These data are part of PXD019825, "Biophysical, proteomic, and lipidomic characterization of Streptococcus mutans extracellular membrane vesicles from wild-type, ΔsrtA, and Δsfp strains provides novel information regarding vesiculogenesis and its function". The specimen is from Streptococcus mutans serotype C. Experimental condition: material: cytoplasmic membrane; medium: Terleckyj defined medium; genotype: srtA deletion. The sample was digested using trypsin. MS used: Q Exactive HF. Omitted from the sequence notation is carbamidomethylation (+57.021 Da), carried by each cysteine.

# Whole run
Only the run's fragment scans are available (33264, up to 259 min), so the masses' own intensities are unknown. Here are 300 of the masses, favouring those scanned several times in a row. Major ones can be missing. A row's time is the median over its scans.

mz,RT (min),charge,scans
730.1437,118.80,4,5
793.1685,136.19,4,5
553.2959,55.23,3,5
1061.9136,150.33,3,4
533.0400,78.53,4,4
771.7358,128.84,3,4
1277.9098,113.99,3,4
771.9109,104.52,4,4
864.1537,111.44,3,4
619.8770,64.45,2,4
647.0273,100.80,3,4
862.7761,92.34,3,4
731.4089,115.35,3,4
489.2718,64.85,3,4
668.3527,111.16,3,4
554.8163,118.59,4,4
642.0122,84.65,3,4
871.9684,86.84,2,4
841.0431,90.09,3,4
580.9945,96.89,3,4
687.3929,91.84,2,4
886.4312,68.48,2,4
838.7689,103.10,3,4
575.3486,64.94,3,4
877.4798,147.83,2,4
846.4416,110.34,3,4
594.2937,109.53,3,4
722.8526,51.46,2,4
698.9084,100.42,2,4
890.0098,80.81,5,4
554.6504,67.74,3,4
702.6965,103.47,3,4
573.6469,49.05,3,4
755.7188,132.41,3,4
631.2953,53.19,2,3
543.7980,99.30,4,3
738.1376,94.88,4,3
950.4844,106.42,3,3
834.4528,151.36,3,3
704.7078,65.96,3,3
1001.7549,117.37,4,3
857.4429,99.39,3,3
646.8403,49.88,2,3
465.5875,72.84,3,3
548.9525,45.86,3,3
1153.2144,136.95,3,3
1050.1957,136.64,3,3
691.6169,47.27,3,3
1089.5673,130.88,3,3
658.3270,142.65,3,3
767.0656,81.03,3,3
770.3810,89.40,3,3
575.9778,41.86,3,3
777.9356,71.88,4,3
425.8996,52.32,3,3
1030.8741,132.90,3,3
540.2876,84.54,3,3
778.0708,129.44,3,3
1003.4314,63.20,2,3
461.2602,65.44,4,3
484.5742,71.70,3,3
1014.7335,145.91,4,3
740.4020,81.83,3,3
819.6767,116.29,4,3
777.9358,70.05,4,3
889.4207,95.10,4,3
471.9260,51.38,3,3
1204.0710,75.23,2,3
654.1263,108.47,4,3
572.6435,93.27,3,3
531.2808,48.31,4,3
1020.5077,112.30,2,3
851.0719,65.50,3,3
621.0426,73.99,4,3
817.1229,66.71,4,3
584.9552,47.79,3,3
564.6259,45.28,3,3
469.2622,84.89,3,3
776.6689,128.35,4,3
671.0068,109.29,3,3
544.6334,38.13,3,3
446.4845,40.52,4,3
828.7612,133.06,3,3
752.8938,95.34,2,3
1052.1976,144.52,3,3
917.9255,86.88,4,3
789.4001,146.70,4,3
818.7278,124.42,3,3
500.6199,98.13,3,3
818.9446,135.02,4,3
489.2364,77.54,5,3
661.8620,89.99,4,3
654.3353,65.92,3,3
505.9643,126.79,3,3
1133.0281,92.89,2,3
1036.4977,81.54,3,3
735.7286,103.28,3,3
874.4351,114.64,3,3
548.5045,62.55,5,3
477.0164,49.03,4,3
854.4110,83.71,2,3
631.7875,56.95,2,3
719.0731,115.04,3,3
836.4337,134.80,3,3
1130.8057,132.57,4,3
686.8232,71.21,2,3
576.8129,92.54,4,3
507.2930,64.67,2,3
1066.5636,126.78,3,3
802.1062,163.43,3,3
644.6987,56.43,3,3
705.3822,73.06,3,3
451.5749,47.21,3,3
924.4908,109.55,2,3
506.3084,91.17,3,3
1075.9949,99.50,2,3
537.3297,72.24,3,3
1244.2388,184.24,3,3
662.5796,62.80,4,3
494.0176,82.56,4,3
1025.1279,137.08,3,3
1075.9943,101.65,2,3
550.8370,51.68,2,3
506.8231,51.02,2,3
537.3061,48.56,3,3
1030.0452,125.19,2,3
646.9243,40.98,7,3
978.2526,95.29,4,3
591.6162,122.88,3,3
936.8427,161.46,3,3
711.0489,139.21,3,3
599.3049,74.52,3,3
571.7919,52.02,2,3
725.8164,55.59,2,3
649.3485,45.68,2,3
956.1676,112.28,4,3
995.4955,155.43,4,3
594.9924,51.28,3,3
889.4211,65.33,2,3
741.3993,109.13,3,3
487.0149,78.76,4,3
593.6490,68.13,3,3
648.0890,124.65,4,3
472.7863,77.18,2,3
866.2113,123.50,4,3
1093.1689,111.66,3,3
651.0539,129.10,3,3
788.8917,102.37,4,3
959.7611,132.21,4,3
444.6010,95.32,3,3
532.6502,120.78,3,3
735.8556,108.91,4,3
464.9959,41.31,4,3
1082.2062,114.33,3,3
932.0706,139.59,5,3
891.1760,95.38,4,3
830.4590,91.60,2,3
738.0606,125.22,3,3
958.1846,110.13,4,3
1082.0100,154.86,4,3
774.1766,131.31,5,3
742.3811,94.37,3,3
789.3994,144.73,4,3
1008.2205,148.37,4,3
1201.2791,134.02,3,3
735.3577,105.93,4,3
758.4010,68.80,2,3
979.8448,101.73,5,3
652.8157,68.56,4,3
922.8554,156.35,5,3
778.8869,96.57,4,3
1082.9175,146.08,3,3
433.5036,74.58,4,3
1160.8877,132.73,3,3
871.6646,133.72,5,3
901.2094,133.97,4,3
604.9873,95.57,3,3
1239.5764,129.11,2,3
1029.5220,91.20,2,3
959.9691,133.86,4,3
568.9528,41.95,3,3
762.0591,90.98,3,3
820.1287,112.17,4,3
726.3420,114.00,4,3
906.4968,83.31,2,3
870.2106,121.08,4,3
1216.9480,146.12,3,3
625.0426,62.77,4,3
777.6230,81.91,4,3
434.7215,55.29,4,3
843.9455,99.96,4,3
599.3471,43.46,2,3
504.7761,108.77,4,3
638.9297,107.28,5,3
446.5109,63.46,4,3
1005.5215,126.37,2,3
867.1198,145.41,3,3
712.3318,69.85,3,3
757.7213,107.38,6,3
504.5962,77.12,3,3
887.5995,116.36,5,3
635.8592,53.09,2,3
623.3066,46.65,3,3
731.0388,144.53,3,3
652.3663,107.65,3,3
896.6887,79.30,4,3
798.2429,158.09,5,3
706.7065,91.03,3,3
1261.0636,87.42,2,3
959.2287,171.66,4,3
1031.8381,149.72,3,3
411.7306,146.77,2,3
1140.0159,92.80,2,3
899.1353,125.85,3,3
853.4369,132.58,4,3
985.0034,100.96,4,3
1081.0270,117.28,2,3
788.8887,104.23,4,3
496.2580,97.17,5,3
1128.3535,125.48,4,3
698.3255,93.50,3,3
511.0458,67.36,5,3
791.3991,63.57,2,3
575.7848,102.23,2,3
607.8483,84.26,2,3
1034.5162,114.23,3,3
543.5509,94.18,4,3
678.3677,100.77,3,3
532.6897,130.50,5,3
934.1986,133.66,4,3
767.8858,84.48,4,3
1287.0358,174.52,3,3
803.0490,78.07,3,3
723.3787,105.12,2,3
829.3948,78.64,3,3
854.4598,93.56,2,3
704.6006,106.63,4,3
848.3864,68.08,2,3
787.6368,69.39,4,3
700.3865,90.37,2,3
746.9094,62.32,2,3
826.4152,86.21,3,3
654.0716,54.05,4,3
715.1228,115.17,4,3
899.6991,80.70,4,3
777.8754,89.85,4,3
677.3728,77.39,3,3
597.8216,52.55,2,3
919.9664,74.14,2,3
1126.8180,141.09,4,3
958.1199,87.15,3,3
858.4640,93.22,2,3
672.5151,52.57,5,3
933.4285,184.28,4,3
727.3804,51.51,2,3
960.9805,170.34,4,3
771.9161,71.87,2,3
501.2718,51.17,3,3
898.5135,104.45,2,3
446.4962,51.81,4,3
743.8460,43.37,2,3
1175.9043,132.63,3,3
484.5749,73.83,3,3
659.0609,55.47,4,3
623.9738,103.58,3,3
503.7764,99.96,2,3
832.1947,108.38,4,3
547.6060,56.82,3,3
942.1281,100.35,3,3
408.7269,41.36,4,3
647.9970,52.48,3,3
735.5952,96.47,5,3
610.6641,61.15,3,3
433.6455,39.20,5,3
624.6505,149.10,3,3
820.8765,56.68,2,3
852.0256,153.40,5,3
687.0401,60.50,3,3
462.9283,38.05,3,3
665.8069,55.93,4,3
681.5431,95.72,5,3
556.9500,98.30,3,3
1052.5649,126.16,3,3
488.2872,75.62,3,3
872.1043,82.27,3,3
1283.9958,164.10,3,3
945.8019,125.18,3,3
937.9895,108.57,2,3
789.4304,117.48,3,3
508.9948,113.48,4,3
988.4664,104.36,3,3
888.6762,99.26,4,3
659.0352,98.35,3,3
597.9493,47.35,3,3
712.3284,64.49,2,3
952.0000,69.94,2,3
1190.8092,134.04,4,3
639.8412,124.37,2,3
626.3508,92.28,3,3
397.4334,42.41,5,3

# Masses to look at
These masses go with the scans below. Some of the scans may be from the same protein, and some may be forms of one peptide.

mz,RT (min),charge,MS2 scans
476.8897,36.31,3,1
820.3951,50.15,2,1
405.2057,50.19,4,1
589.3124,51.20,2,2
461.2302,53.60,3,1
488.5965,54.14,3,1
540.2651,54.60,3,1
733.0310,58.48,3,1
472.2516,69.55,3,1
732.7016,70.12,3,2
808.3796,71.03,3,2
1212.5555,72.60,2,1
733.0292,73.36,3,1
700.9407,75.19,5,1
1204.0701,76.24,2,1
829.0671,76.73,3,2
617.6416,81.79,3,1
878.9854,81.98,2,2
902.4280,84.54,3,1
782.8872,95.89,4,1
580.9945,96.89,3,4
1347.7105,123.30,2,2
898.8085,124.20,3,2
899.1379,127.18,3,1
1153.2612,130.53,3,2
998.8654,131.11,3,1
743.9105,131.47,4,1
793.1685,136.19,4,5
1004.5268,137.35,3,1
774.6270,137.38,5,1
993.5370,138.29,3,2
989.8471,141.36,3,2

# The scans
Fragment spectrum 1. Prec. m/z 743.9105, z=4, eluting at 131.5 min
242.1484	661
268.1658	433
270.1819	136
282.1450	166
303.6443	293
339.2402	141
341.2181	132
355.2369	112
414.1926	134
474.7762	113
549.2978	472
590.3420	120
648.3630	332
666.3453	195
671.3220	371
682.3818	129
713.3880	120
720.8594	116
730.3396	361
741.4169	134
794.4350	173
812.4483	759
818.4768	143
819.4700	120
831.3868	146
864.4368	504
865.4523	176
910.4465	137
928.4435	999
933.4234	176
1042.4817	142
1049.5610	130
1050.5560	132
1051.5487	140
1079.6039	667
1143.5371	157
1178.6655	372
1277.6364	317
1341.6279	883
Labelled peaks: int(LAG) (242.1484); int(PLG) (268.1658); int(LGV) (270.1819); int(GVLA) (341.2181); y6-CH4SO (666.3453); y12 2+ (671.3220); y13 2+ (720.8594); y6 (730.3396); b8 (741.4169); b9-H2O (794.4350); b9 (812.4483); y7 (831.3868); y8-CH4SO (864.4368); y8 (928.4435); y9 (1042.4817); b12 (1079.6039); y10 (1143.5371); b13 (1178.6655); y12-CH4SO (1277.6364); y12 (1341.6279)
Peptide call: VAGSIEIAAPLGVLAGIVPTTNPTSTTM(ox)FK
Confidence: good
Source protein: Aldehyde-alcohol dehydrogenase (adhE, A0AAX1K2M4)

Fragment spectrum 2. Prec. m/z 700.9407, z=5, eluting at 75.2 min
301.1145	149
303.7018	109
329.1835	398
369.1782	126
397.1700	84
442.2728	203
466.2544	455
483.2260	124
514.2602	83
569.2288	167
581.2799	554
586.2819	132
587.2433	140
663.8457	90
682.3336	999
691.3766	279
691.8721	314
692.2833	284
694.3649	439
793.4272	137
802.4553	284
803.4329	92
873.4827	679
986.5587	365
Labelled peaks: nothing assigned
Peptide call: no confident match

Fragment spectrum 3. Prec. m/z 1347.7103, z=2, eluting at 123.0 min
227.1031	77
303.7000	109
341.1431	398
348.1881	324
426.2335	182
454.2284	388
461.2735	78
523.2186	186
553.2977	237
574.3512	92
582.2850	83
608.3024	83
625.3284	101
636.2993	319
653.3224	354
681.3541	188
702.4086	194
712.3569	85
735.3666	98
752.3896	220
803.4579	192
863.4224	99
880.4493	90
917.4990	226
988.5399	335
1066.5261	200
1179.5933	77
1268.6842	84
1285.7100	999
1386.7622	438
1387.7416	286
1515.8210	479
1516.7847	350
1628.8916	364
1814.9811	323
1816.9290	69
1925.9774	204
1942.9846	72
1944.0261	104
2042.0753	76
Labelled peaks: int(PE) (227.1031); int(PEN) (341.1431); y3 (348.1881); int(PENI) (454.2284); y4 (461.2735); b6-NH3 (523.2186); int(PENIV) (553.2977); y5 (574.3512); a7 (625.3284); b7-NH3 (636.2993); b7 (653.3224); int(PENIVQ) (681.3541); y7 (702.4086); b8-NH3 (735.3666); b8 (752.3896); y8 (803.4579); b9-NH3 (863.4224); b9 (880.4493); y9 (917.4990); y10 (988.5399); b10 (1066.5261); b11 (1179.5933); y13-NH3 (1268.6842); y13 (1285.7100); y14 (1386.7622); y15 (1515.8210); y16 (1628.8916); y17 (1814.9811); y18-NH3 (1925.9774); y18 (1942.9846); y19 (2042.0753)
Peptide call: AGAPENIVQWIETPSIANTGALISNK
Confidence: firm
Source protein: a variant or close relative of Aldehyde-alcohol dehydrogenase (adhE, A0AAX1K2M4)

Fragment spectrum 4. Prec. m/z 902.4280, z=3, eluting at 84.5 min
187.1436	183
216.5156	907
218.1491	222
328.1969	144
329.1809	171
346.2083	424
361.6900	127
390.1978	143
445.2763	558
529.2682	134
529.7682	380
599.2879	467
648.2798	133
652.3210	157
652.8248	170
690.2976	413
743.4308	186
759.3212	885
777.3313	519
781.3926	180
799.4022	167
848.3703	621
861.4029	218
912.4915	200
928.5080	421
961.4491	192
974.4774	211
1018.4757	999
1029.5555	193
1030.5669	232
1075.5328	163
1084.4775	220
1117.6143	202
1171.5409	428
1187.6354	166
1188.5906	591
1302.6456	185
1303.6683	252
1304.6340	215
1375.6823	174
Labelled peaks: int(GLAS) (329.1809); y3 (390.1978); b6 (599.2879); y6 (690.2976); y7-H2O (759.3212); y7 (777.3313); b8-H2O (781.3926); b8 (799.4022); y8 (848.3703); b9 (912.4915); y9 (961.4491); y10 (1018.4757); y12-NH3 (1171.5409); y12 (1188.5906)
Peptide call: SFGHAVSILSDGGTGMGLGLASGQDNEK
Confidence: good
Source protein: LPXTG cell wall anchor domain-containing protein (IGS65_002790, A0AAX1K404)
Probably mixed in: VIPDAPHETLLTLDASTGQNALVQAK [z=3] - y2 (218.1491); y3 (346.2083); y4 (445.2763); y10 (1029.5555); y12 (1187.6354)

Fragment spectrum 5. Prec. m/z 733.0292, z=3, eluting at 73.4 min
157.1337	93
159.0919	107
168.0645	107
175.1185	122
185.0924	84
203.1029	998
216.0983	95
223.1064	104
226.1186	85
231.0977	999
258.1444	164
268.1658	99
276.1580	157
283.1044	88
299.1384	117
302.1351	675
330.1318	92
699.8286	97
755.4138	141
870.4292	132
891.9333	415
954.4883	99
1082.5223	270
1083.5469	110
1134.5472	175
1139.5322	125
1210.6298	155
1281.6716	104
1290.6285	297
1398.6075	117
Labelled peaks: a2 (203.1029); b2 (231.0977); y2-H2O (258.1444); y2 (276.1580); b3 (302.1351); int(AEE) (330.1318); y16 2+ (891.9333); y8 (954.4883); y9 (1082.5223); y10 (1210.6298); y11 (1281.6716)
Peptide call: TEALTAEEAAKQYTN(deam)SLVEK
Confidence: fair
Lower-ranked matches: TEALTAEEAAKQ(deam)YTNSLVEK, speculative
The doubt is over which residue is modified.
Source protein: Aldehyde-alcohol dehydrogenase (adhE, A0AAX1K2M4), if the peptide is right

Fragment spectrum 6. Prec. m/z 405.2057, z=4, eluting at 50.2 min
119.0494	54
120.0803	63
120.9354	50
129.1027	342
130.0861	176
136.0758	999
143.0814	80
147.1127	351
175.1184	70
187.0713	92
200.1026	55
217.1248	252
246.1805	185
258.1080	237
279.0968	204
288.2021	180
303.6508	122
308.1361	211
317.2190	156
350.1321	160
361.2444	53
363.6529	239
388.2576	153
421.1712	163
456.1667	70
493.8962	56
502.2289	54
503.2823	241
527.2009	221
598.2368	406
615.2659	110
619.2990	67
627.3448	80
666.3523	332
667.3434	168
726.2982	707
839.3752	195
Labelled peaks: y1-H2O (129.1027); y1-NH3 (130.0861); immonium Y (136.0758); int(AA) (143.0814); y1 (147.1127); int(DA) (187.0713); int(AQ) (200.1026); y2 (246.1805); int(DAA) (258.1080); int(YD) (279.0968); y3 (317.2190); int(YDA) (350.1321); b7 2+ (363.6529); y4 (388.2576); int(YDAA) (421.1712); b4 (456.1667); y5 (503.2823); b5 (527.2009); b6 (598.2368); y6 (666.3523); b7 (726.2982); b8 (839.3752)
Peptide call: CSAHAAQILYDAAVK
Confidence: firm
Source protein: Aldehyde-alcohol dehydrogenase (adhE, A0AAX1K2M4)

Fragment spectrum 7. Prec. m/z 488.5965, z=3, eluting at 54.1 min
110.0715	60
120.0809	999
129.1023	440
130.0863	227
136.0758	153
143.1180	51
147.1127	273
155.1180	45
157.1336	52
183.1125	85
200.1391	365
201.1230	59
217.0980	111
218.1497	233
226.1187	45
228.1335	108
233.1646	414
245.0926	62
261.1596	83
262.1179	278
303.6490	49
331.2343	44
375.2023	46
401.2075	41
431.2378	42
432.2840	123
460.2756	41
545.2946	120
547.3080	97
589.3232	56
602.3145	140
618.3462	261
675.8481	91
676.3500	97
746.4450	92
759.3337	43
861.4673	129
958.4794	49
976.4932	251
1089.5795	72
Labelled peaks: immonium F (120.0809); y1-H2O (129.1023); y1-NH3 (130.0863); y1 (147.1127); y2-H2O (200.1391); y2-NH3 (201.1230); y2 (218.1497); int(NL) (228.1335); a2 (233.1646); b2 (261.1596); int(FN) (262.1179); y3 (331.2343); b3 (375.2023); y8 2+ (431.2378); y4 (432.2840); y10 2+ (545.2946); y5 (547.3080); y11 2+ (602.3145); y6 (618.3462); y12 2+ (675.8481); y12 2+ isotope (676.3500); y7 (746.4450); y8 (861.4673); y9-H2O (958.4794); y9 (976.4932); y10 (1089.5795)
Peptide call: IFNLDDKADTLAK
Confidence: firm
Source protein: ABC transporter ATP-binding protein (IGS65_000435, A0AAX1K376)

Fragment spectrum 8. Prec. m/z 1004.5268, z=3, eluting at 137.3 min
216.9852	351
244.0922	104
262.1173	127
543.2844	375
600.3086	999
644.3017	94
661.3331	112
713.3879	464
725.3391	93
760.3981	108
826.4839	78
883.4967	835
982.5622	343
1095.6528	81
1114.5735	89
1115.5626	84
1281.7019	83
Labelled peaks: int(NE) (244.0922); b2 (262.1173); y6 (543.2844); y7 (600.3086); b7-NH3 (644.3017); b7 (661.3331); y8 (713.3879); b8 (760.3981); y9 (826.4839); y10 (883.4967); y11 (982.5622); y12 (1095.6528); b12-H2O (1114.5735); y14 (1281.7019)
Peptide call: NFGGLTAVGDVTLELNEGELVGLIGPNGAGK
Confidence: good
Source protein: ABC transporter ATP-binding protein (IGS65_000435, A0AAX1K376)

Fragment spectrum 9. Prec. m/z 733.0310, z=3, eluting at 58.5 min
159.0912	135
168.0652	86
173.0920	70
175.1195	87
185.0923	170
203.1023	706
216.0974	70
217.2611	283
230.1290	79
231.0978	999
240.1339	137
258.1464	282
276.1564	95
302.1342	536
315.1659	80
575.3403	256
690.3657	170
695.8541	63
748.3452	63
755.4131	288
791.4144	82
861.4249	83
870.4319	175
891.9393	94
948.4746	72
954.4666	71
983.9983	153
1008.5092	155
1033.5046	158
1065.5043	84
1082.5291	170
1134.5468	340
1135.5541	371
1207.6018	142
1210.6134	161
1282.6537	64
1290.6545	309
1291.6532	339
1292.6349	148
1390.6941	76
Labelled peaks: int(TA) (173.0920); a2 (203.1023); b2 (231.0978); y2-H2O (258.1464); y2 (276.1564); b3 (302.1342); y5 (575.3403); y6 (690.3657); y7 (791.4144); y16 2+ (891.9393); y17 2+ (948.4746); y8 (954.4666); y18 2+ (983.9983); y9-NH3 (1065.5043); y9 (1082.5291); y10 (1210.6134)
Peptide call: TEALTAEEAAKQYTN(deam)SLVEK
Confidence: firm
Source protein: Aldehyde-alcohol dehydrogenase (adhE, A0AAX1K2M4)

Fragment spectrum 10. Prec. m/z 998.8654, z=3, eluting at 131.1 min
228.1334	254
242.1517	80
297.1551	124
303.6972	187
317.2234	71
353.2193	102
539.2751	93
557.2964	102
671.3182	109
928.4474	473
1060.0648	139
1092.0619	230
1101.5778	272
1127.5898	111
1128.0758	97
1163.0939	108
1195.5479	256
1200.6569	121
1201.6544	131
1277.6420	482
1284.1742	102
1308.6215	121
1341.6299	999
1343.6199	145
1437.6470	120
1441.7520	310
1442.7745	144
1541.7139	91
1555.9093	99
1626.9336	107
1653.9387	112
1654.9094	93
Labelled peaks: nothing assigned
Peptide call: no peptide assigned

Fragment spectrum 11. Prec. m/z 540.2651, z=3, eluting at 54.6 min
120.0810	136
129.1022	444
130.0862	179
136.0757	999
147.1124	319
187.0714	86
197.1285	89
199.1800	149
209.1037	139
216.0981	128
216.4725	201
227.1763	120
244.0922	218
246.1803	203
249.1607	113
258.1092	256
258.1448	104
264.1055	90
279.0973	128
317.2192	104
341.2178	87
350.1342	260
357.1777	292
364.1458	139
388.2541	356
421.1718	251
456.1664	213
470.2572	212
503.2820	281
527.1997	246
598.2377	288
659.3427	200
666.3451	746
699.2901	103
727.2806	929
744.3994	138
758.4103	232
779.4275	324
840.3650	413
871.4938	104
Relative to scan 6, the neutral mass is about 0.98 Da heavier. The peaks in common include that scan's b5, b6, y1, y2, y3, y4, y5 and y6. Shifted by that mass, divided by the ion's charge: scan 6's b7 to 727.2806, b7 2+ to 364.1458, b8 to 840.3650.
Labelled peaks: y1-H2O (129.1022); y1-NH3 (130.0862); immonium Y (136.0757); y1 (147.1124); int(DA) (187.0714); int(IL-CO) (199.1800); int(AH) (209.1037); int(IL) (227.1763); y2 (246.1803); int(DAA) (258.1092); b5 2+ (264.1055); int(YD) (279.0973); y3 (317.2192); int(YDA) (350.1342); int(DAAV) (357.1777); b7 2+ (364.1458); y4 (388.2541); int(YDAA) (421.1718); b4 (456.1664); y5 (503.2820); b5 (527.1997); b6 (598.2377); y6 (666.3451); a7 (699.2901); b7 (727.2806); y7 (779.4275); b8 (840.3650)
Peptide call: CSAHAAQ(deam)ILYDAAVK
Confidence: firm
Source protein: Aldehyde-alcohol dehydrogenase (adhE, A0AAX1K2M4)

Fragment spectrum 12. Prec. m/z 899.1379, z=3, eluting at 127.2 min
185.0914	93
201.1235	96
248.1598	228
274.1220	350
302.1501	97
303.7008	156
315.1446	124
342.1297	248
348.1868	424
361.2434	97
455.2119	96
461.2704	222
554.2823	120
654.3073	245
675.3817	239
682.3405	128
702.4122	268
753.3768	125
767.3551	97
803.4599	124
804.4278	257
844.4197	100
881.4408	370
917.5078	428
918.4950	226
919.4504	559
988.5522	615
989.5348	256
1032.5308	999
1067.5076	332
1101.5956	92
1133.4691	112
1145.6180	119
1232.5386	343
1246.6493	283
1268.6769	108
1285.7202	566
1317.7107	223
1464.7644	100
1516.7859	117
Relative to scan 3, this peptide measures about 0.99 Da heavier. Recurring here: that scan's y3, y4, y7, y8, y9 and y13. Moved by the same mass: scan 3's b7 to 654.3073, b8 to 753.3768, b9 to 881.4408, b10 to 1067.5076.
Labelled peaks: int(PEN(deam)) (342.1297); y3 (348.1868); int(PEN(deam)I) (455.2119); y4 (461.2704); int(PEN(deam)IV) (554.2823); b7 (654.3073); int(PEN(deam)IVQ) (682.3405); y7 (702.4122); b8 (753.3768); y8 (803.4599); b9 (881.4408); y9 (917.5078); b10 (1067.5076); y13-NH3 (1268.6769); y13 (1285.7202)
Peptide call: AGAPEN(deam)IVQWIETPSIANTGALISNK
Confidence: fair
Source protein: a variant or close relative of Aldehyde-alcohol dehydrogenase (adhE, A0AAX1K2M4), if the peptide is right

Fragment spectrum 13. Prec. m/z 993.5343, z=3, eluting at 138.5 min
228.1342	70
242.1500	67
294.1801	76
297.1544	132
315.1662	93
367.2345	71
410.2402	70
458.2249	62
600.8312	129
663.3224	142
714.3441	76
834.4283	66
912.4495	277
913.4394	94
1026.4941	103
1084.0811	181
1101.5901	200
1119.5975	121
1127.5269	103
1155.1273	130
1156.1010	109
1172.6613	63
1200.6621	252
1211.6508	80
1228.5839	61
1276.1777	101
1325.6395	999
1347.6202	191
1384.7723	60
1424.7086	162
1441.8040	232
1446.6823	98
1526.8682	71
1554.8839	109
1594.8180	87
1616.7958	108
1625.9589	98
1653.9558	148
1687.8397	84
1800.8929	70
Labelled peaks: nothing assigned
Peptide call: no peptide assigned

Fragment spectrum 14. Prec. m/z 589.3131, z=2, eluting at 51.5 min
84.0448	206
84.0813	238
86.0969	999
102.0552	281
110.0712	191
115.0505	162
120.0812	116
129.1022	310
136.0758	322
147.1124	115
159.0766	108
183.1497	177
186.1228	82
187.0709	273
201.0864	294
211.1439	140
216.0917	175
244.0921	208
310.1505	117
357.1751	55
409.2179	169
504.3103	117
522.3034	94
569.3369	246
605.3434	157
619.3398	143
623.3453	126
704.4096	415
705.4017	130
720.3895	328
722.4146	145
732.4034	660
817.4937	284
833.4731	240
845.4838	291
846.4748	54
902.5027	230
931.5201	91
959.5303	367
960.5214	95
Labelled peaks: immonium E-H2O (84.0448); immonium L/I (86.0969); immonium E (102.0552); immonium Y (136.0758); y2-H2O (201.0864); int(GGE) (244.0921); int(LGGE) (357.1751); b5 (569.3369); a6 (704.4096); b6 (732.4034); a7 (817.4937); b7 (845.4838); b8 (902.5027); b9 (959.5303)
Peptide call: RVIEAYLGGEA
Confidence: firm
Source protein: ABC transporter ATP-binding protein (IGS65_000435, A0AAX1K376)
Probably mixed in: TAHVITVPLITDATGKK [z=3] - y1 (147.1124); b3 (310.1505); b4 (409.2179); y5 (504.3103); b5 (522.3034); y6 (619.3398); b6 (623.3453); y7 (720.3895); b7 (722.4146); y8 (833.4731)

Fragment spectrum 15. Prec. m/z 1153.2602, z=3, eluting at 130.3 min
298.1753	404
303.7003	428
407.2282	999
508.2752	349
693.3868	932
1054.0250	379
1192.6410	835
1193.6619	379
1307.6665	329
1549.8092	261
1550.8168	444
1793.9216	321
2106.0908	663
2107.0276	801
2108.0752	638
Labelled peaks: b3-H2O (298.1753); y3 (407.2282); y4 (508.2752); y6 (693.3868); y11 (1192.6410); y12 (1307.6665); y14 (1549.8092); y14 isotope (1550.8168); y20 (2106.0908)
Peptide call: TTLFNLLTGVYEPSEGSVELDGTLLN(deam)GKTPYK
Confidence: tentative
Source protein: ABC transporter ATP-binding protein (IGS65_000435, A0AAX1K376), if the peptide is right

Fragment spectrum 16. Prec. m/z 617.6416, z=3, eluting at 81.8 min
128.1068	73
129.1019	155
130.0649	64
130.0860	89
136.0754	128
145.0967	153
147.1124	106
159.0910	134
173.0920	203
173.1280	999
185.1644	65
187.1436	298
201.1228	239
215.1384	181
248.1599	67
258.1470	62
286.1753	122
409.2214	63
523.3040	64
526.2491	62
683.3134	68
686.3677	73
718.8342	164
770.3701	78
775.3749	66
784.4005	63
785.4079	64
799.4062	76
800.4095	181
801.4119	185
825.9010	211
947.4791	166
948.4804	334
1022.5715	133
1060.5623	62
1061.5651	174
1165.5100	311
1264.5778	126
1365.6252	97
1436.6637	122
Labelled peaks: y1-H2O (129.1019); y1-NH3 (130.0860); y1 (147.1124); y11 2+ (683.3134); y11 (1365.6252)
Peptide call: KMLINNM(ox)QLFEDNPK
Confidence: tentative
Source protein: Insulinase family protein (IGS65_007540, A0AAX1K1J2), if the peptide is right

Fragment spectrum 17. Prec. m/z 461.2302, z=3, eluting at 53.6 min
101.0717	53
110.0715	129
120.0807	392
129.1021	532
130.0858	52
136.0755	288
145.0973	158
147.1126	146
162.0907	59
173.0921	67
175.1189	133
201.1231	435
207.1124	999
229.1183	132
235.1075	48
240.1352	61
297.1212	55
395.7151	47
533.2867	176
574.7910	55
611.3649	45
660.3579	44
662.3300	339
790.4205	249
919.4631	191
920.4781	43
Labelled peaks: immonium F (120.0807); y1 (175.1189); int(DL-CO) (201.1231); a2 (207.1124); int(DL) (229.1183); b2 (235.1075); y6 2+ (395.7151); y4 (533.2867); y5 (662.3300); y6 (790.4205); y7 (919.4631)
Peptide call: SFDLEKENLMR
Confidence: firm
Source protein: Insulinase family protein (IGS65_007540, A0AAX1K1J2)

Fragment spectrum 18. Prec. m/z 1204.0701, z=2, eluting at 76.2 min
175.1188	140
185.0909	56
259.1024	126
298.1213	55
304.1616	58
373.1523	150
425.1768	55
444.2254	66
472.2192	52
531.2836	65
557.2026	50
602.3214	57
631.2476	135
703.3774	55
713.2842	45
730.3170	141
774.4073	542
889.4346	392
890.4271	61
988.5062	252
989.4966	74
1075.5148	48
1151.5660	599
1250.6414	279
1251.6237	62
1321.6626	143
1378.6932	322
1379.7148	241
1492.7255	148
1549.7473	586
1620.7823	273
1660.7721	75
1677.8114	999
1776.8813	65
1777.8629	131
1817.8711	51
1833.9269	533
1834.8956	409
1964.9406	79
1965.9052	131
Labelled peaks: y1 (175.1188); int(PS) (185.0909); b3 (259.1024); y2 (304.1616); int(PSMG) (373.1523); b5-H2O (425.1768); int(PSMGV) (472.2192); y4 (531.2836); b6-NH3 (557.2026); y5 (602.3214); b7 (631.2476); y6 (703.3774); b8-NH3 (713.2842); b8 (730.3170); y7 (774.4073); y8 (889.4346); y9 (988.5062); y10 (1151.5660); y11 (1250.6414); y12 (1321.6626); y13 (1378.6932); y14 (1492.7255); y15 (1549.7473); y16 (1620.7823); y17-NH3 (1660.7721); y17 (1677.8114); y18 (1776.8813); y19 (1833.9269); y20 (1964.9406)
Peptide call: SGNPSMGVGAGNGAVYVDATANLER
Confidence: firm
Source protein: Aldehyde-alcohol dehydrogenase (adhE, A0AAX1K2M4)

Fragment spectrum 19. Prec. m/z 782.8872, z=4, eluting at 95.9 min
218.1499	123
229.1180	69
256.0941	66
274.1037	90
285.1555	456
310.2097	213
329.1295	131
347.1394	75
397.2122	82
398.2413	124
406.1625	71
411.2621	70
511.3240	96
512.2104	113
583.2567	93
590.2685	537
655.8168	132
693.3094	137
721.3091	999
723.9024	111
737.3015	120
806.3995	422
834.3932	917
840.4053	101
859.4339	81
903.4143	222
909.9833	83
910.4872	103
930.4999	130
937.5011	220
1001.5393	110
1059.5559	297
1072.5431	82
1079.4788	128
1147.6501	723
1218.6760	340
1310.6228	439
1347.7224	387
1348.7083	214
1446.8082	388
Labelled peaks: y2 (218.1499); b5 (590.2685); y12 2+ (723.9024); b6 (737.3015); y9 (1147.6501); y10 (1218.6760); y11 (1347.7224); y12 (1446.8082)
Peptide call: RFDNGM(ox)ICATENSAVVEAPIYKEWLAK
Confidence: good
Source protein: Aldehyde-alcohol dehydrogenase (adhE, A0AAX1K2M4)

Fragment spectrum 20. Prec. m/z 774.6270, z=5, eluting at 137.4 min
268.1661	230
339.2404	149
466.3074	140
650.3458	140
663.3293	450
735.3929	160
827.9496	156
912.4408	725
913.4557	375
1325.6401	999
Labelled peaks: int(PLG) (268.1661); b5-H2O (466.3074); y12 2+ (663.3293); b15 2+ (735.3929); y8 (912.4408); y12 (1325.6401)
Peptide call: TVGIIGEDKVAGSIEIAAPLGVLAGIVPTTNPTSTTMFK
Confidence: tentative
Source protein: Aldehyde-alcohol dehydrogenase (adhE, A0AAX1K2M4), if the peptide is right

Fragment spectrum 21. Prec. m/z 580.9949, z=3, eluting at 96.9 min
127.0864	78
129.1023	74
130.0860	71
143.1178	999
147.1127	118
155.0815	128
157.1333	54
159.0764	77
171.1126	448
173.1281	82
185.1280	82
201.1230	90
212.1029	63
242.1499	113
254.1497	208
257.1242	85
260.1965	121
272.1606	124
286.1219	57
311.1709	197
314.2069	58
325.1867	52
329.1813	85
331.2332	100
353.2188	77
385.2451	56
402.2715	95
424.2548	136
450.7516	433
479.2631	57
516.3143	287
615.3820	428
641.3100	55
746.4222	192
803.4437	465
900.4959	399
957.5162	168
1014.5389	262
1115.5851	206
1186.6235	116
Labelled peaks: int(GP-CO) (127.0864); y1-H2O (129.1023); y1-NH3 (130.0860); a2 (143.1178); y1 (147.1127); int(GP) (155.0815); int(IA-CO) (157.1333); int(AS) (159.0764); b2 (171.1126); int(SI-CO) (173.1281); int(IA) (185.1280); int(SI) (201.1230); int(GGP) (212.1029); b3 (242.1499); int(IAS-H2O) (254.1497); int(NAA) (257.1242); y2 (260.1965); int(IAS) (272.1606); int(PGM) (286.1219); b4-H2O (311.1709); y3-NH3 (314.2069); b4 (329.1813); y3 (331.2332); y4-NH3 (385.2451); y4 (402.2715); b5-H2O (424.2548); y9 2+ (450.7516); y10 2+ (479.2631); y5 (516.3143); y6 (615.3820); y7 (746.4222); y8 (803.4437); y9 (900.4959); y10 (957.5162); y11 (1014.5389); y12 (1115.5851); y13 (1186.6235)
Peptide call: GIASILATGGPGMVNAALK
Confidence: firm
Source protein: Aldehyde-alcohol dehydrogenase (adhE, A0AAX1K2M4)

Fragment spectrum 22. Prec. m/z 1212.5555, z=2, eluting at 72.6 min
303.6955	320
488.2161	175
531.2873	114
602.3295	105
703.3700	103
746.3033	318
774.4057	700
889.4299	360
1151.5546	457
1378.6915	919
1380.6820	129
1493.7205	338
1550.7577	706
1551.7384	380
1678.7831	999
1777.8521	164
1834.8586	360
Relative to scan 18, this peptide measures about 16.97 Da heavier. Recurring here: that scan's y4, y5, y6, y7, y8, y10 and y13.
Labelled peaks: int(PSM(ox)GV) (488.2161); y4 (531.2873); y5 (602.3295); y6 (703.3700); b8 (746.3033); y7 (774.4057); y8 (889.4299); y10 (1151.5546); y13 (1378.6915); y14 (1493.7205); y15 (1550.7577); y17 (1678.7831); y18 (1777.8521); y19 (1834.8586)
Peptide call: SGNPSM(ox)GVGAGN(deam)GAVYVDATANLER
Confidence: firm
Source protein: Aldehyde-alcohol dehydrogenase (adhE, A0AAX1K2M4)

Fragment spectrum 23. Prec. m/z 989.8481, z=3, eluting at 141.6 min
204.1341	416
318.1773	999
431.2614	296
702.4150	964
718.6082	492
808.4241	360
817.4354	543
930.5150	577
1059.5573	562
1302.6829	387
Labelled peaks: y2 (204.1341); y3 (318.1773); y4 (431.2614); y7 (702.4150); y16 2+ (808.4241); y8 (817.4354); y9 (930.5150); y10 (1059.5573); y13 (1302.6829)
Peptide call: TTLFNLLTGVYEPSEGSVELDGTLLNGK
Confidence: good
Source protein: ABC transporter ATP-binding protein (IGS65_000435, A0AAX1K376)

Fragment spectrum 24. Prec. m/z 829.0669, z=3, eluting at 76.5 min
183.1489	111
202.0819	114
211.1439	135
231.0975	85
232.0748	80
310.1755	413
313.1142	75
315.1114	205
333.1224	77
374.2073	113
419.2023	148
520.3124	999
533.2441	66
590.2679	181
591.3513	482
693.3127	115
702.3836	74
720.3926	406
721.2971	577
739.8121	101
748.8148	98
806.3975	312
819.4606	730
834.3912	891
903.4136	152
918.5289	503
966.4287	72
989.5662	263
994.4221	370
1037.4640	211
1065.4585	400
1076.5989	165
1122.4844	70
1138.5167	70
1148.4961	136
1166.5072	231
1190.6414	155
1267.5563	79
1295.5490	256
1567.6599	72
Labelled peaks: int(PI-CO) (183.1489); int(NS) (202.0819); int(PI) (211.1439); int(TE) (231.0975); int(CA) (232.0748); y2 (310.1755); int(CAT-H2O) (315.1114); int(CAT) (333.1224); int(PIY) (374.2073); b3 (419.2023); y4 (520.3124); b4 (533.2441); b5 (590.2679); y5 (591.3513); y6-H2O (702.3836); y6 (720.3926); b13-H2O 2+ (739.8121); b13 2+ (748.8148); a7 (806.3975); y7 (819.4606); b7 (834.3912); y8 (918.5289); a8 (966.4287); y9 (989.5662); b8 (994.4221); a9 (1037.4640); b9 (1065.4585); y10 (1076.5989); a10 (1138.5167); b10-H2O (1148.4961); b10 (1166.5072); y11 (1190.6414); a11 (1267.5563); b11 (1295.5490); b14 (1567.6599)
Peptide call: RFDNGMICATENSAVVEAPIYK
Confidence: firm
Source protein: Aldehyde-alcohol dehydrogenase (adhE, A0AAX1K2M4)

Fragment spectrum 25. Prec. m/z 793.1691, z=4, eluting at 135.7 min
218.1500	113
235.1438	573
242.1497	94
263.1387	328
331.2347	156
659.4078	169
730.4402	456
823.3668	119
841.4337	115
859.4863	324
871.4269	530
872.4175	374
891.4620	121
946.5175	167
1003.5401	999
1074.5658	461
Labelled peaks: y2 (218.1500); a2 (235.1438); int(LQ) (242.1497); b2 (263.1387); y3 (331.2347); y6 (659.4078); y7 (730.4402); y8 (859.4863); y9 (946.5175); y10 (1003.5401)
Peptide call: VYATYTQEQVDKIVAAMALAGSEASLQLAK
Confidence: good
Source protein: Aldehyde-alcohol dehydrogenase (adhE, A0AAX1K2M4)

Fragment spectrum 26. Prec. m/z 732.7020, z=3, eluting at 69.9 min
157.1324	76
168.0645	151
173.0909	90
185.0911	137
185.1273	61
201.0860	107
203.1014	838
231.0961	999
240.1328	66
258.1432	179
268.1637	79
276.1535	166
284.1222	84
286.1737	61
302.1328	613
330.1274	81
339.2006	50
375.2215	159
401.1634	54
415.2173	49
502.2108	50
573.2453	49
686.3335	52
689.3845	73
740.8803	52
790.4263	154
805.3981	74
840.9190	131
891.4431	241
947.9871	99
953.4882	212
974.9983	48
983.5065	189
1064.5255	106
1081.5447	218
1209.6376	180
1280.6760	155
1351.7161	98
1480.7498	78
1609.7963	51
Compared with scan 9, the neutral mass is about 0.99 Da lighter. The peaks in common include scan 9's b2, b3 and y2. Moved by the same mass: scan 9's y6 to 689.3845, y7 to 790.4263, y8 to 953.4882, y9 to 1081.5447, y10 to 1209.6376.
Labelled peaks: int(AL-CO) (157.1324); int(TA) (173.0909); int(AL) (185.1273); int(EA) (201.0860); a2 (203.1014); b2 (231.0961); y2-H2O (258.1432); int(ALT-H2O) (268.1637); y2 (276.1535); b3-H2O (284.1222); int(ALT) (286.1737); b3 (302.1328); int(AEE) (330.1274); y3 (375.2215); int(AEEA) (401.1634); b4 (415.2173); y6 (689.3845); y13 2+ (740.8803); y7 (790.4263); y14 2+ (805.3981); y15 2+ (840.9190); y16 2+ (891.4431); y17 2+ (947.9871); y8 (953.4882); y18-NH3 2+ (974.9983); y18 2+ (983.5065); y9-NH3 (1064.5255); y9 (1081.5447); y10 (1209.6376); y11 (1280.6760); y12 (1351.7161); y13 (1480.7498); y14 (1609.7963)
Peptide call: TEALTAEEAAKQYTNSLVEK
Confidence: good
Source protein: Aldehyde-alcohol dehydrogenase (adhE, A0AAX1K2M4)

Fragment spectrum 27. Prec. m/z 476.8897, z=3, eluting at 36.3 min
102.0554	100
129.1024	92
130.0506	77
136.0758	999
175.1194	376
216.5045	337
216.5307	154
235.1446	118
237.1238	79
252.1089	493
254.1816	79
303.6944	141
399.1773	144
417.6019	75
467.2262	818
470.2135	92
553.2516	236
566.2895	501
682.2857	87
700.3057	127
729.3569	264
Labelled peaks: immonium E (102.0554); immonium Y (136.0758); y1 (175.1194); b2 (252.1089); b3 (399.1773); y3 (467.2262); b4 (470.2135); b5-H2O (553.2516); y4 (566.2895); b6-H2O (682.2857); b6 (700.3057); y5 (729.3569)
Peptide call: NHFATEYVYER
Confidence: firm
Source protein: Aldehyde-alcohol dehydrogenase (adhE, A0AAX1K2M4)

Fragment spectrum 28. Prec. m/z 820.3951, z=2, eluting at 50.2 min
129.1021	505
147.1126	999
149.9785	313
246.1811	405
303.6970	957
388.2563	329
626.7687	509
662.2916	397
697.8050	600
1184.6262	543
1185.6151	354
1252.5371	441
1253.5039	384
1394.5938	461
Labelled peaks: y1-H2O (129.1021); y1 (147.1126); y2 (246.1811); y4 (388.2563); b11 2+ (626.7687); b12 2+ (662.2916); b13 2+ (697.8050); y11 (1184.6262); b11 (1252.5371)
Peptide call: CSAHAAQILYDAAVK with a sodium ion in place of a proton (+21.982 Da) (unlocalised)
Confidence: tentative
Source protein: Aldehyde-alcohol dehydrogenase (adhE, A0AAX1K2M4), if the peptide is right

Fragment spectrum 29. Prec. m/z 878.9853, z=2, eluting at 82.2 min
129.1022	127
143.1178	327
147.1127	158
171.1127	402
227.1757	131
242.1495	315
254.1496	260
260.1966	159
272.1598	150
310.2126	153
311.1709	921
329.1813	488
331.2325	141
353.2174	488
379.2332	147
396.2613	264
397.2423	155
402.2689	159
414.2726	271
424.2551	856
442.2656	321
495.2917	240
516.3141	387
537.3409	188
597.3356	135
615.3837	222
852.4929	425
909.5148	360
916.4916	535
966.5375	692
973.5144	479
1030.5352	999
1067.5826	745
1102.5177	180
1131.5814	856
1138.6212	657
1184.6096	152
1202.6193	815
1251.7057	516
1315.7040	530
Against scan 21, this peptide measures about 15.99 Da heavier. Shared peaks include that scan's b3, b4, y1, y2, y3, y4, y5 and y6. Shifted by that mass: scan 21's y9 to 916.4916, y10 to 973.5144, y11 to 1030.5352, y12 to 1131.5814, y13 to 1202.6193.
Labelled peaks: y1-H2O (129.1022); a2 (143.1178); y1 (147.1127); b2 (171.1127); int(IL) (227.1757); b3 (242.1495); int(IAS-H2O) (254.1496); y2 (260.1966); int(IAS) (272.1598); b4-H2O (311.1709); b4 (329.1813); y3 (331.2325); y4 (402.2689); a5 (414.2726); b5-H2O (424.2551); b5 (442.2656); y5 (516.3141); b6-H2O (537.3409); y6 (615.3837); y9-CH4SO (852.4929); y10-CH4SO (909.5148); y9 (916.4916); y11-CH4SO (966.5375); y10 (973.5144); y11 (1030.5352); y12-CH4SO (1067.5826); y12 (1131.5814); y13-CH4SO (1138.6212); y13-H2O (1184.6096); y13 (1202.6193); y14-CH4SO (1251.7057); y14 (1315.7040)
Peptide call: GIASILATGGPGM(ox)VNAALK
Confidence: firm
Source protein: Aldehyde-alcohol dehydrogenase (adhE, A0AAX1K2M4)

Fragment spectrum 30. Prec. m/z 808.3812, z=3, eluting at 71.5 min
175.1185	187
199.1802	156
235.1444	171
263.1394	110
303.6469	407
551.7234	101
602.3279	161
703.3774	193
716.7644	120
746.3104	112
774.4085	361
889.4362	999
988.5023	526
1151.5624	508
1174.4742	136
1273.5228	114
Against scan 22, the neutral mass is about 0.97 Da lighter. The peaks in common include scan 22's b8, y5, y6, y7, y8 and y10.
Labelled peaks: y1 (175.1185); int(VY-CO) (235.1444); int(VY) (263.1394); y5 (602.3279); y6 (703.3774); b8 (746.3104); y7 (774.4085); y8 (889.4362); y9 (988.5023); y10 (1151.5624)
Peptide call: SGNPSM(ox)GVGAGNGAVYVDATANLER
Confidence: good
Source protein: Aldehyde-alcohol dehydrogenase (adhE, A0AAX1K2M4)

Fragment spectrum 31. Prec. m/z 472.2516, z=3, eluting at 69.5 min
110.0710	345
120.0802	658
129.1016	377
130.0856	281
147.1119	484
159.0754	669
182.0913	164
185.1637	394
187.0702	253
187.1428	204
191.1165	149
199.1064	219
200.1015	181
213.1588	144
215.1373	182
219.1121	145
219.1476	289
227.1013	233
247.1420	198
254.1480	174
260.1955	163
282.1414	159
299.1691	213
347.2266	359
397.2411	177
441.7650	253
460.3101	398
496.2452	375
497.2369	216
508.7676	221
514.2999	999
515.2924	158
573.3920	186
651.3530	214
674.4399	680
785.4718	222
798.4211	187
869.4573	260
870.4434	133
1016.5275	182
Labelled peaks: immonium H (110.0710); immonium F (120.0802); y1-H2O (129.1016); y1-NH3 (130.0856); y1 (147.1119); a2 (159.0754); int(IV-CO) (185.1637); b2 (187.0702); int(FA-CO) (191.1165); int(AQ) (200.1015); int(IV) (213.1588); int(FA) (219.1121); int(VF-CO) (219.1476); int(VF) (247.1420); b3-H2O (282.1414); y9 2+ (508.7676); y5 (514.2999); y6 (651.3530); y7 (798.4211); y8 (869.4573); y9 (1016.5275)
Peptide call: N(deam)AIVFAFHPAAQK
Confidence: good
Source protein: Aldehyde-alcohol dehydrogenase (adhE, A0AAX1K2M4)

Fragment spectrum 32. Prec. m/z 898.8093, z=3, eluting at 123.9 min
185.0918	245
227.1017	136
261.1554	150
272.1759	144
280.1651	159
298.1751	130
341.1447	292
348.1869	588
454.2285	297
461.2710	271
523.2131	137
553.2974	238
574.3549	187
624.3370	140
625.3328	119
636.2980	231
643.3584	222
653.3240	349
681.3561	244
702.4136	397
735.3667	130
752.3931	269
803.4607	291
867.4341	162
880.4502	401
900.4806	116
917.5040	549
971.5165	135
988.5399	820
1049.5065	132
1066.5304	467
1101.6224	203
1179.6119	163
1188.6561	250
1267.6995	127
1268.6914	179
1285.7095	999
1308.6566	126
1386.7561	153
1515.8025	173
Same neutral mass as scan 3, in a different charge state. Shared peaks include scan 3's y5, y7, y8, y9, y10, y13, y14 and y15.
Labelled peaks: int(PS) (185.0918); int(PE) (227.1017); y2 (261.1554); int(PSI-H2O) (280.1651); int(PSI) (298.1751); int(PEN) (341.1447); y3 (348.1869); int(PENI) (454.2285); y4 (461.2710); b6-NH3 (523.2131); int(PENIV) (553.2974); y5 (574.3549); a7 (625.3328); b7-NH3 (636.2980); y13 2+ (643.3584); b7 (653.3240); int(PENIVQ) (681.3561); y7 (702.4136); b8-NH3 (735.3667); b8 (752.3931); y8 (803.4607); b9 (880.4502); y9-NH3 (900.4806); y9 (917.5040); y10-NH3 (971.5165); y10 (988.5399); b10-NH3 (1049.5065); b10 (1066.5304); y11 (1101.6224); b11 (1179.6119); y12 (1188.6561); y13-H2O (1267.6995); y13-NH3 (1268.6914); y13 (1285.7095); b12 (1308.6566); y14 (1386.7561); y15 (1515.8025)
Peptide call: AGAPENIVQWIETPSIANTGALISNK
Confidence: firm
Source protein: a variant or close relative of Aldehyde-alcohol dehydrogenase (adhE, A0AAX1K2M4)

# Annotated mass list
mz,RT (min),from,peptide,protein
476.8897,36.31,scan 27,NHFATEYVYER,adhE
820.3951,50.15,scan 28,"CSAHAAQILYDAAVK plus a sodium ion in place of a proton (+21.982 Da), site not determined (only a guess)","adhE, if the peptide is right"
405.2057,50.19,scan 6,CSAHAAQILYDAAVK,adhE
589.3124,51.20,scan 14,RVIEAYLGGEA,ABC transporter ATP-binding protein (A0AAX1K376)
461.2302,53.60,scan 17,SFDLEKENLMR,Insulinase family protein (A0AAX1K1J2)
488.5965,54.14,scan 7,IFNLDDKADTLAK,ABC transporter ATP-binding protein (A0AAX1K376)
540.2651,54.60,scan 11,CSAHAAQ(deam)ILYDAAVK,adhE
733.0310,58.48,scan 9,TEALTAEEAAKQYTN(deam)SLVEK,adhE
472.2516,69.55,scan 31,N(deam)AIVFAFHPAAQK,adhE
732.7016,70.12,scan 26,TEALTAEEAAKQYTNSLVEK,adhE
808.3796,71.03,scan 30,SGNPSM(ox)GVGAGNGAVYVDATANLER,adhE
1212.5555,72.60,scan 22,SGNPSM(ox)GVGAGN(deam)GAVYVDATANLER,adhE
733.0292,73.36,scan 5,TEALTAEEAAKQYTN(deam)SLVEK (uncertain),"adhE, if the peptide is right"
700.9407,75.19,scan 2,unlabelled,-
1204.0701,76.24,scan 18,SGNPSMGVGAGNGAVYVDATANLER,adhE
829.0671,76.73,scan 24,RFDNGMICATENSAVVEAPIYK,adhE
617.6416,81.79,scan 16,KMLINNM(ox)QLFEDNPK (uncertain),"Insulinase family protein (A0AAX1K1J2), if the peptide is right"
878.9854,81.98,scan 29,GIASILATGGPGM(ox)VNAALK,adhE
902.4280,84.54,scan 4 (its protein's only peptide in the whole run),SFGHAVSILSDGGTGMGLGLASGQDNEK,LPXTG cell wall anchor domain-containing protein (A0AAX1K404) (rests on one peptide)
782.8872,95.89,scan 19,RFDNGM(ox)ICATENSAVVEAPIYKEWLAK,adhE
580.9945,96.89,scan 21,GIASILATGGPGMVNAALK,adhE
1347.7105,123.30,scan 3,AGAPENIVQWIETPSIANTGALISNK,a variant or close relative of adhE
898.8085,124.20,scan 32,AGAPENIVQWIETPSIANTGALISNK,a variant or close relative of adhE
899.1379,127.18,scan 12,AGAPEN(deam)IVQWIETPSIANTGALISNK (uncertain),"a variant or close relative of adhE, if the peptide is right"
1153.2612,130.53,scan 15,TTLFNLLTGVYEPSEGSVELDGTLLN(deam)GKTPYK (uncertain),"ABC transporter ATP-binding protein (A0AAX1K376), if the peptide is right"
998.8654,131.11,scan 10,unlabelled,-
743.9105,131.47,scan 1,VAGSIEIAAPLGVLAGIVPTTNPTSTTM(ox)FK,adhE
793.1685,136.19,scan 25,VYATYTQEQVDKIVAAMALAGSEASLQLAK,adhE
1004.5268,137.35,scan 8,NFGGLTAVGDVTLELNEGELVGLIGPNGAGK,ABC transporter ATP-binding protein (A0AAX1K376)
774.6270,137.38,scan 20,TVGIIGEDKVAGSIEIAAPLGVLAGIVPTTNPTSTTMFK (uncertain),"adhE, if the peptide is right"
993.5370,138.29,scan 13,unlabelled,-
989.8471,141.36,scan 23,TTLFNLLTGVYEPSEGSVELDGTLLNGK,ABC transporter ATP-binding protein (A0AAX1K376)

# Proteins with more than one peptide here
- Scans 1, 3, 6, 9, 11, 18, 19, 21, 22, 24, 25, 26, 27, 29, 30, 31 and 32: 11 peptides of Aldehyde-alcohol dehydrogenase (adhE, A0AAX1K2M4) or of its close relatives. Scans 5, 12, 20 and 28 may belong here too.
- Scans 7, 8, 14 and 23: 4 peptides of ABC transporter ATP-binding protein (IGS65_000435, A0AAX1K376). These scans cover residues 12-70, 138-150 and 244-254 of its 254 residues. Scan 15 may belong here too.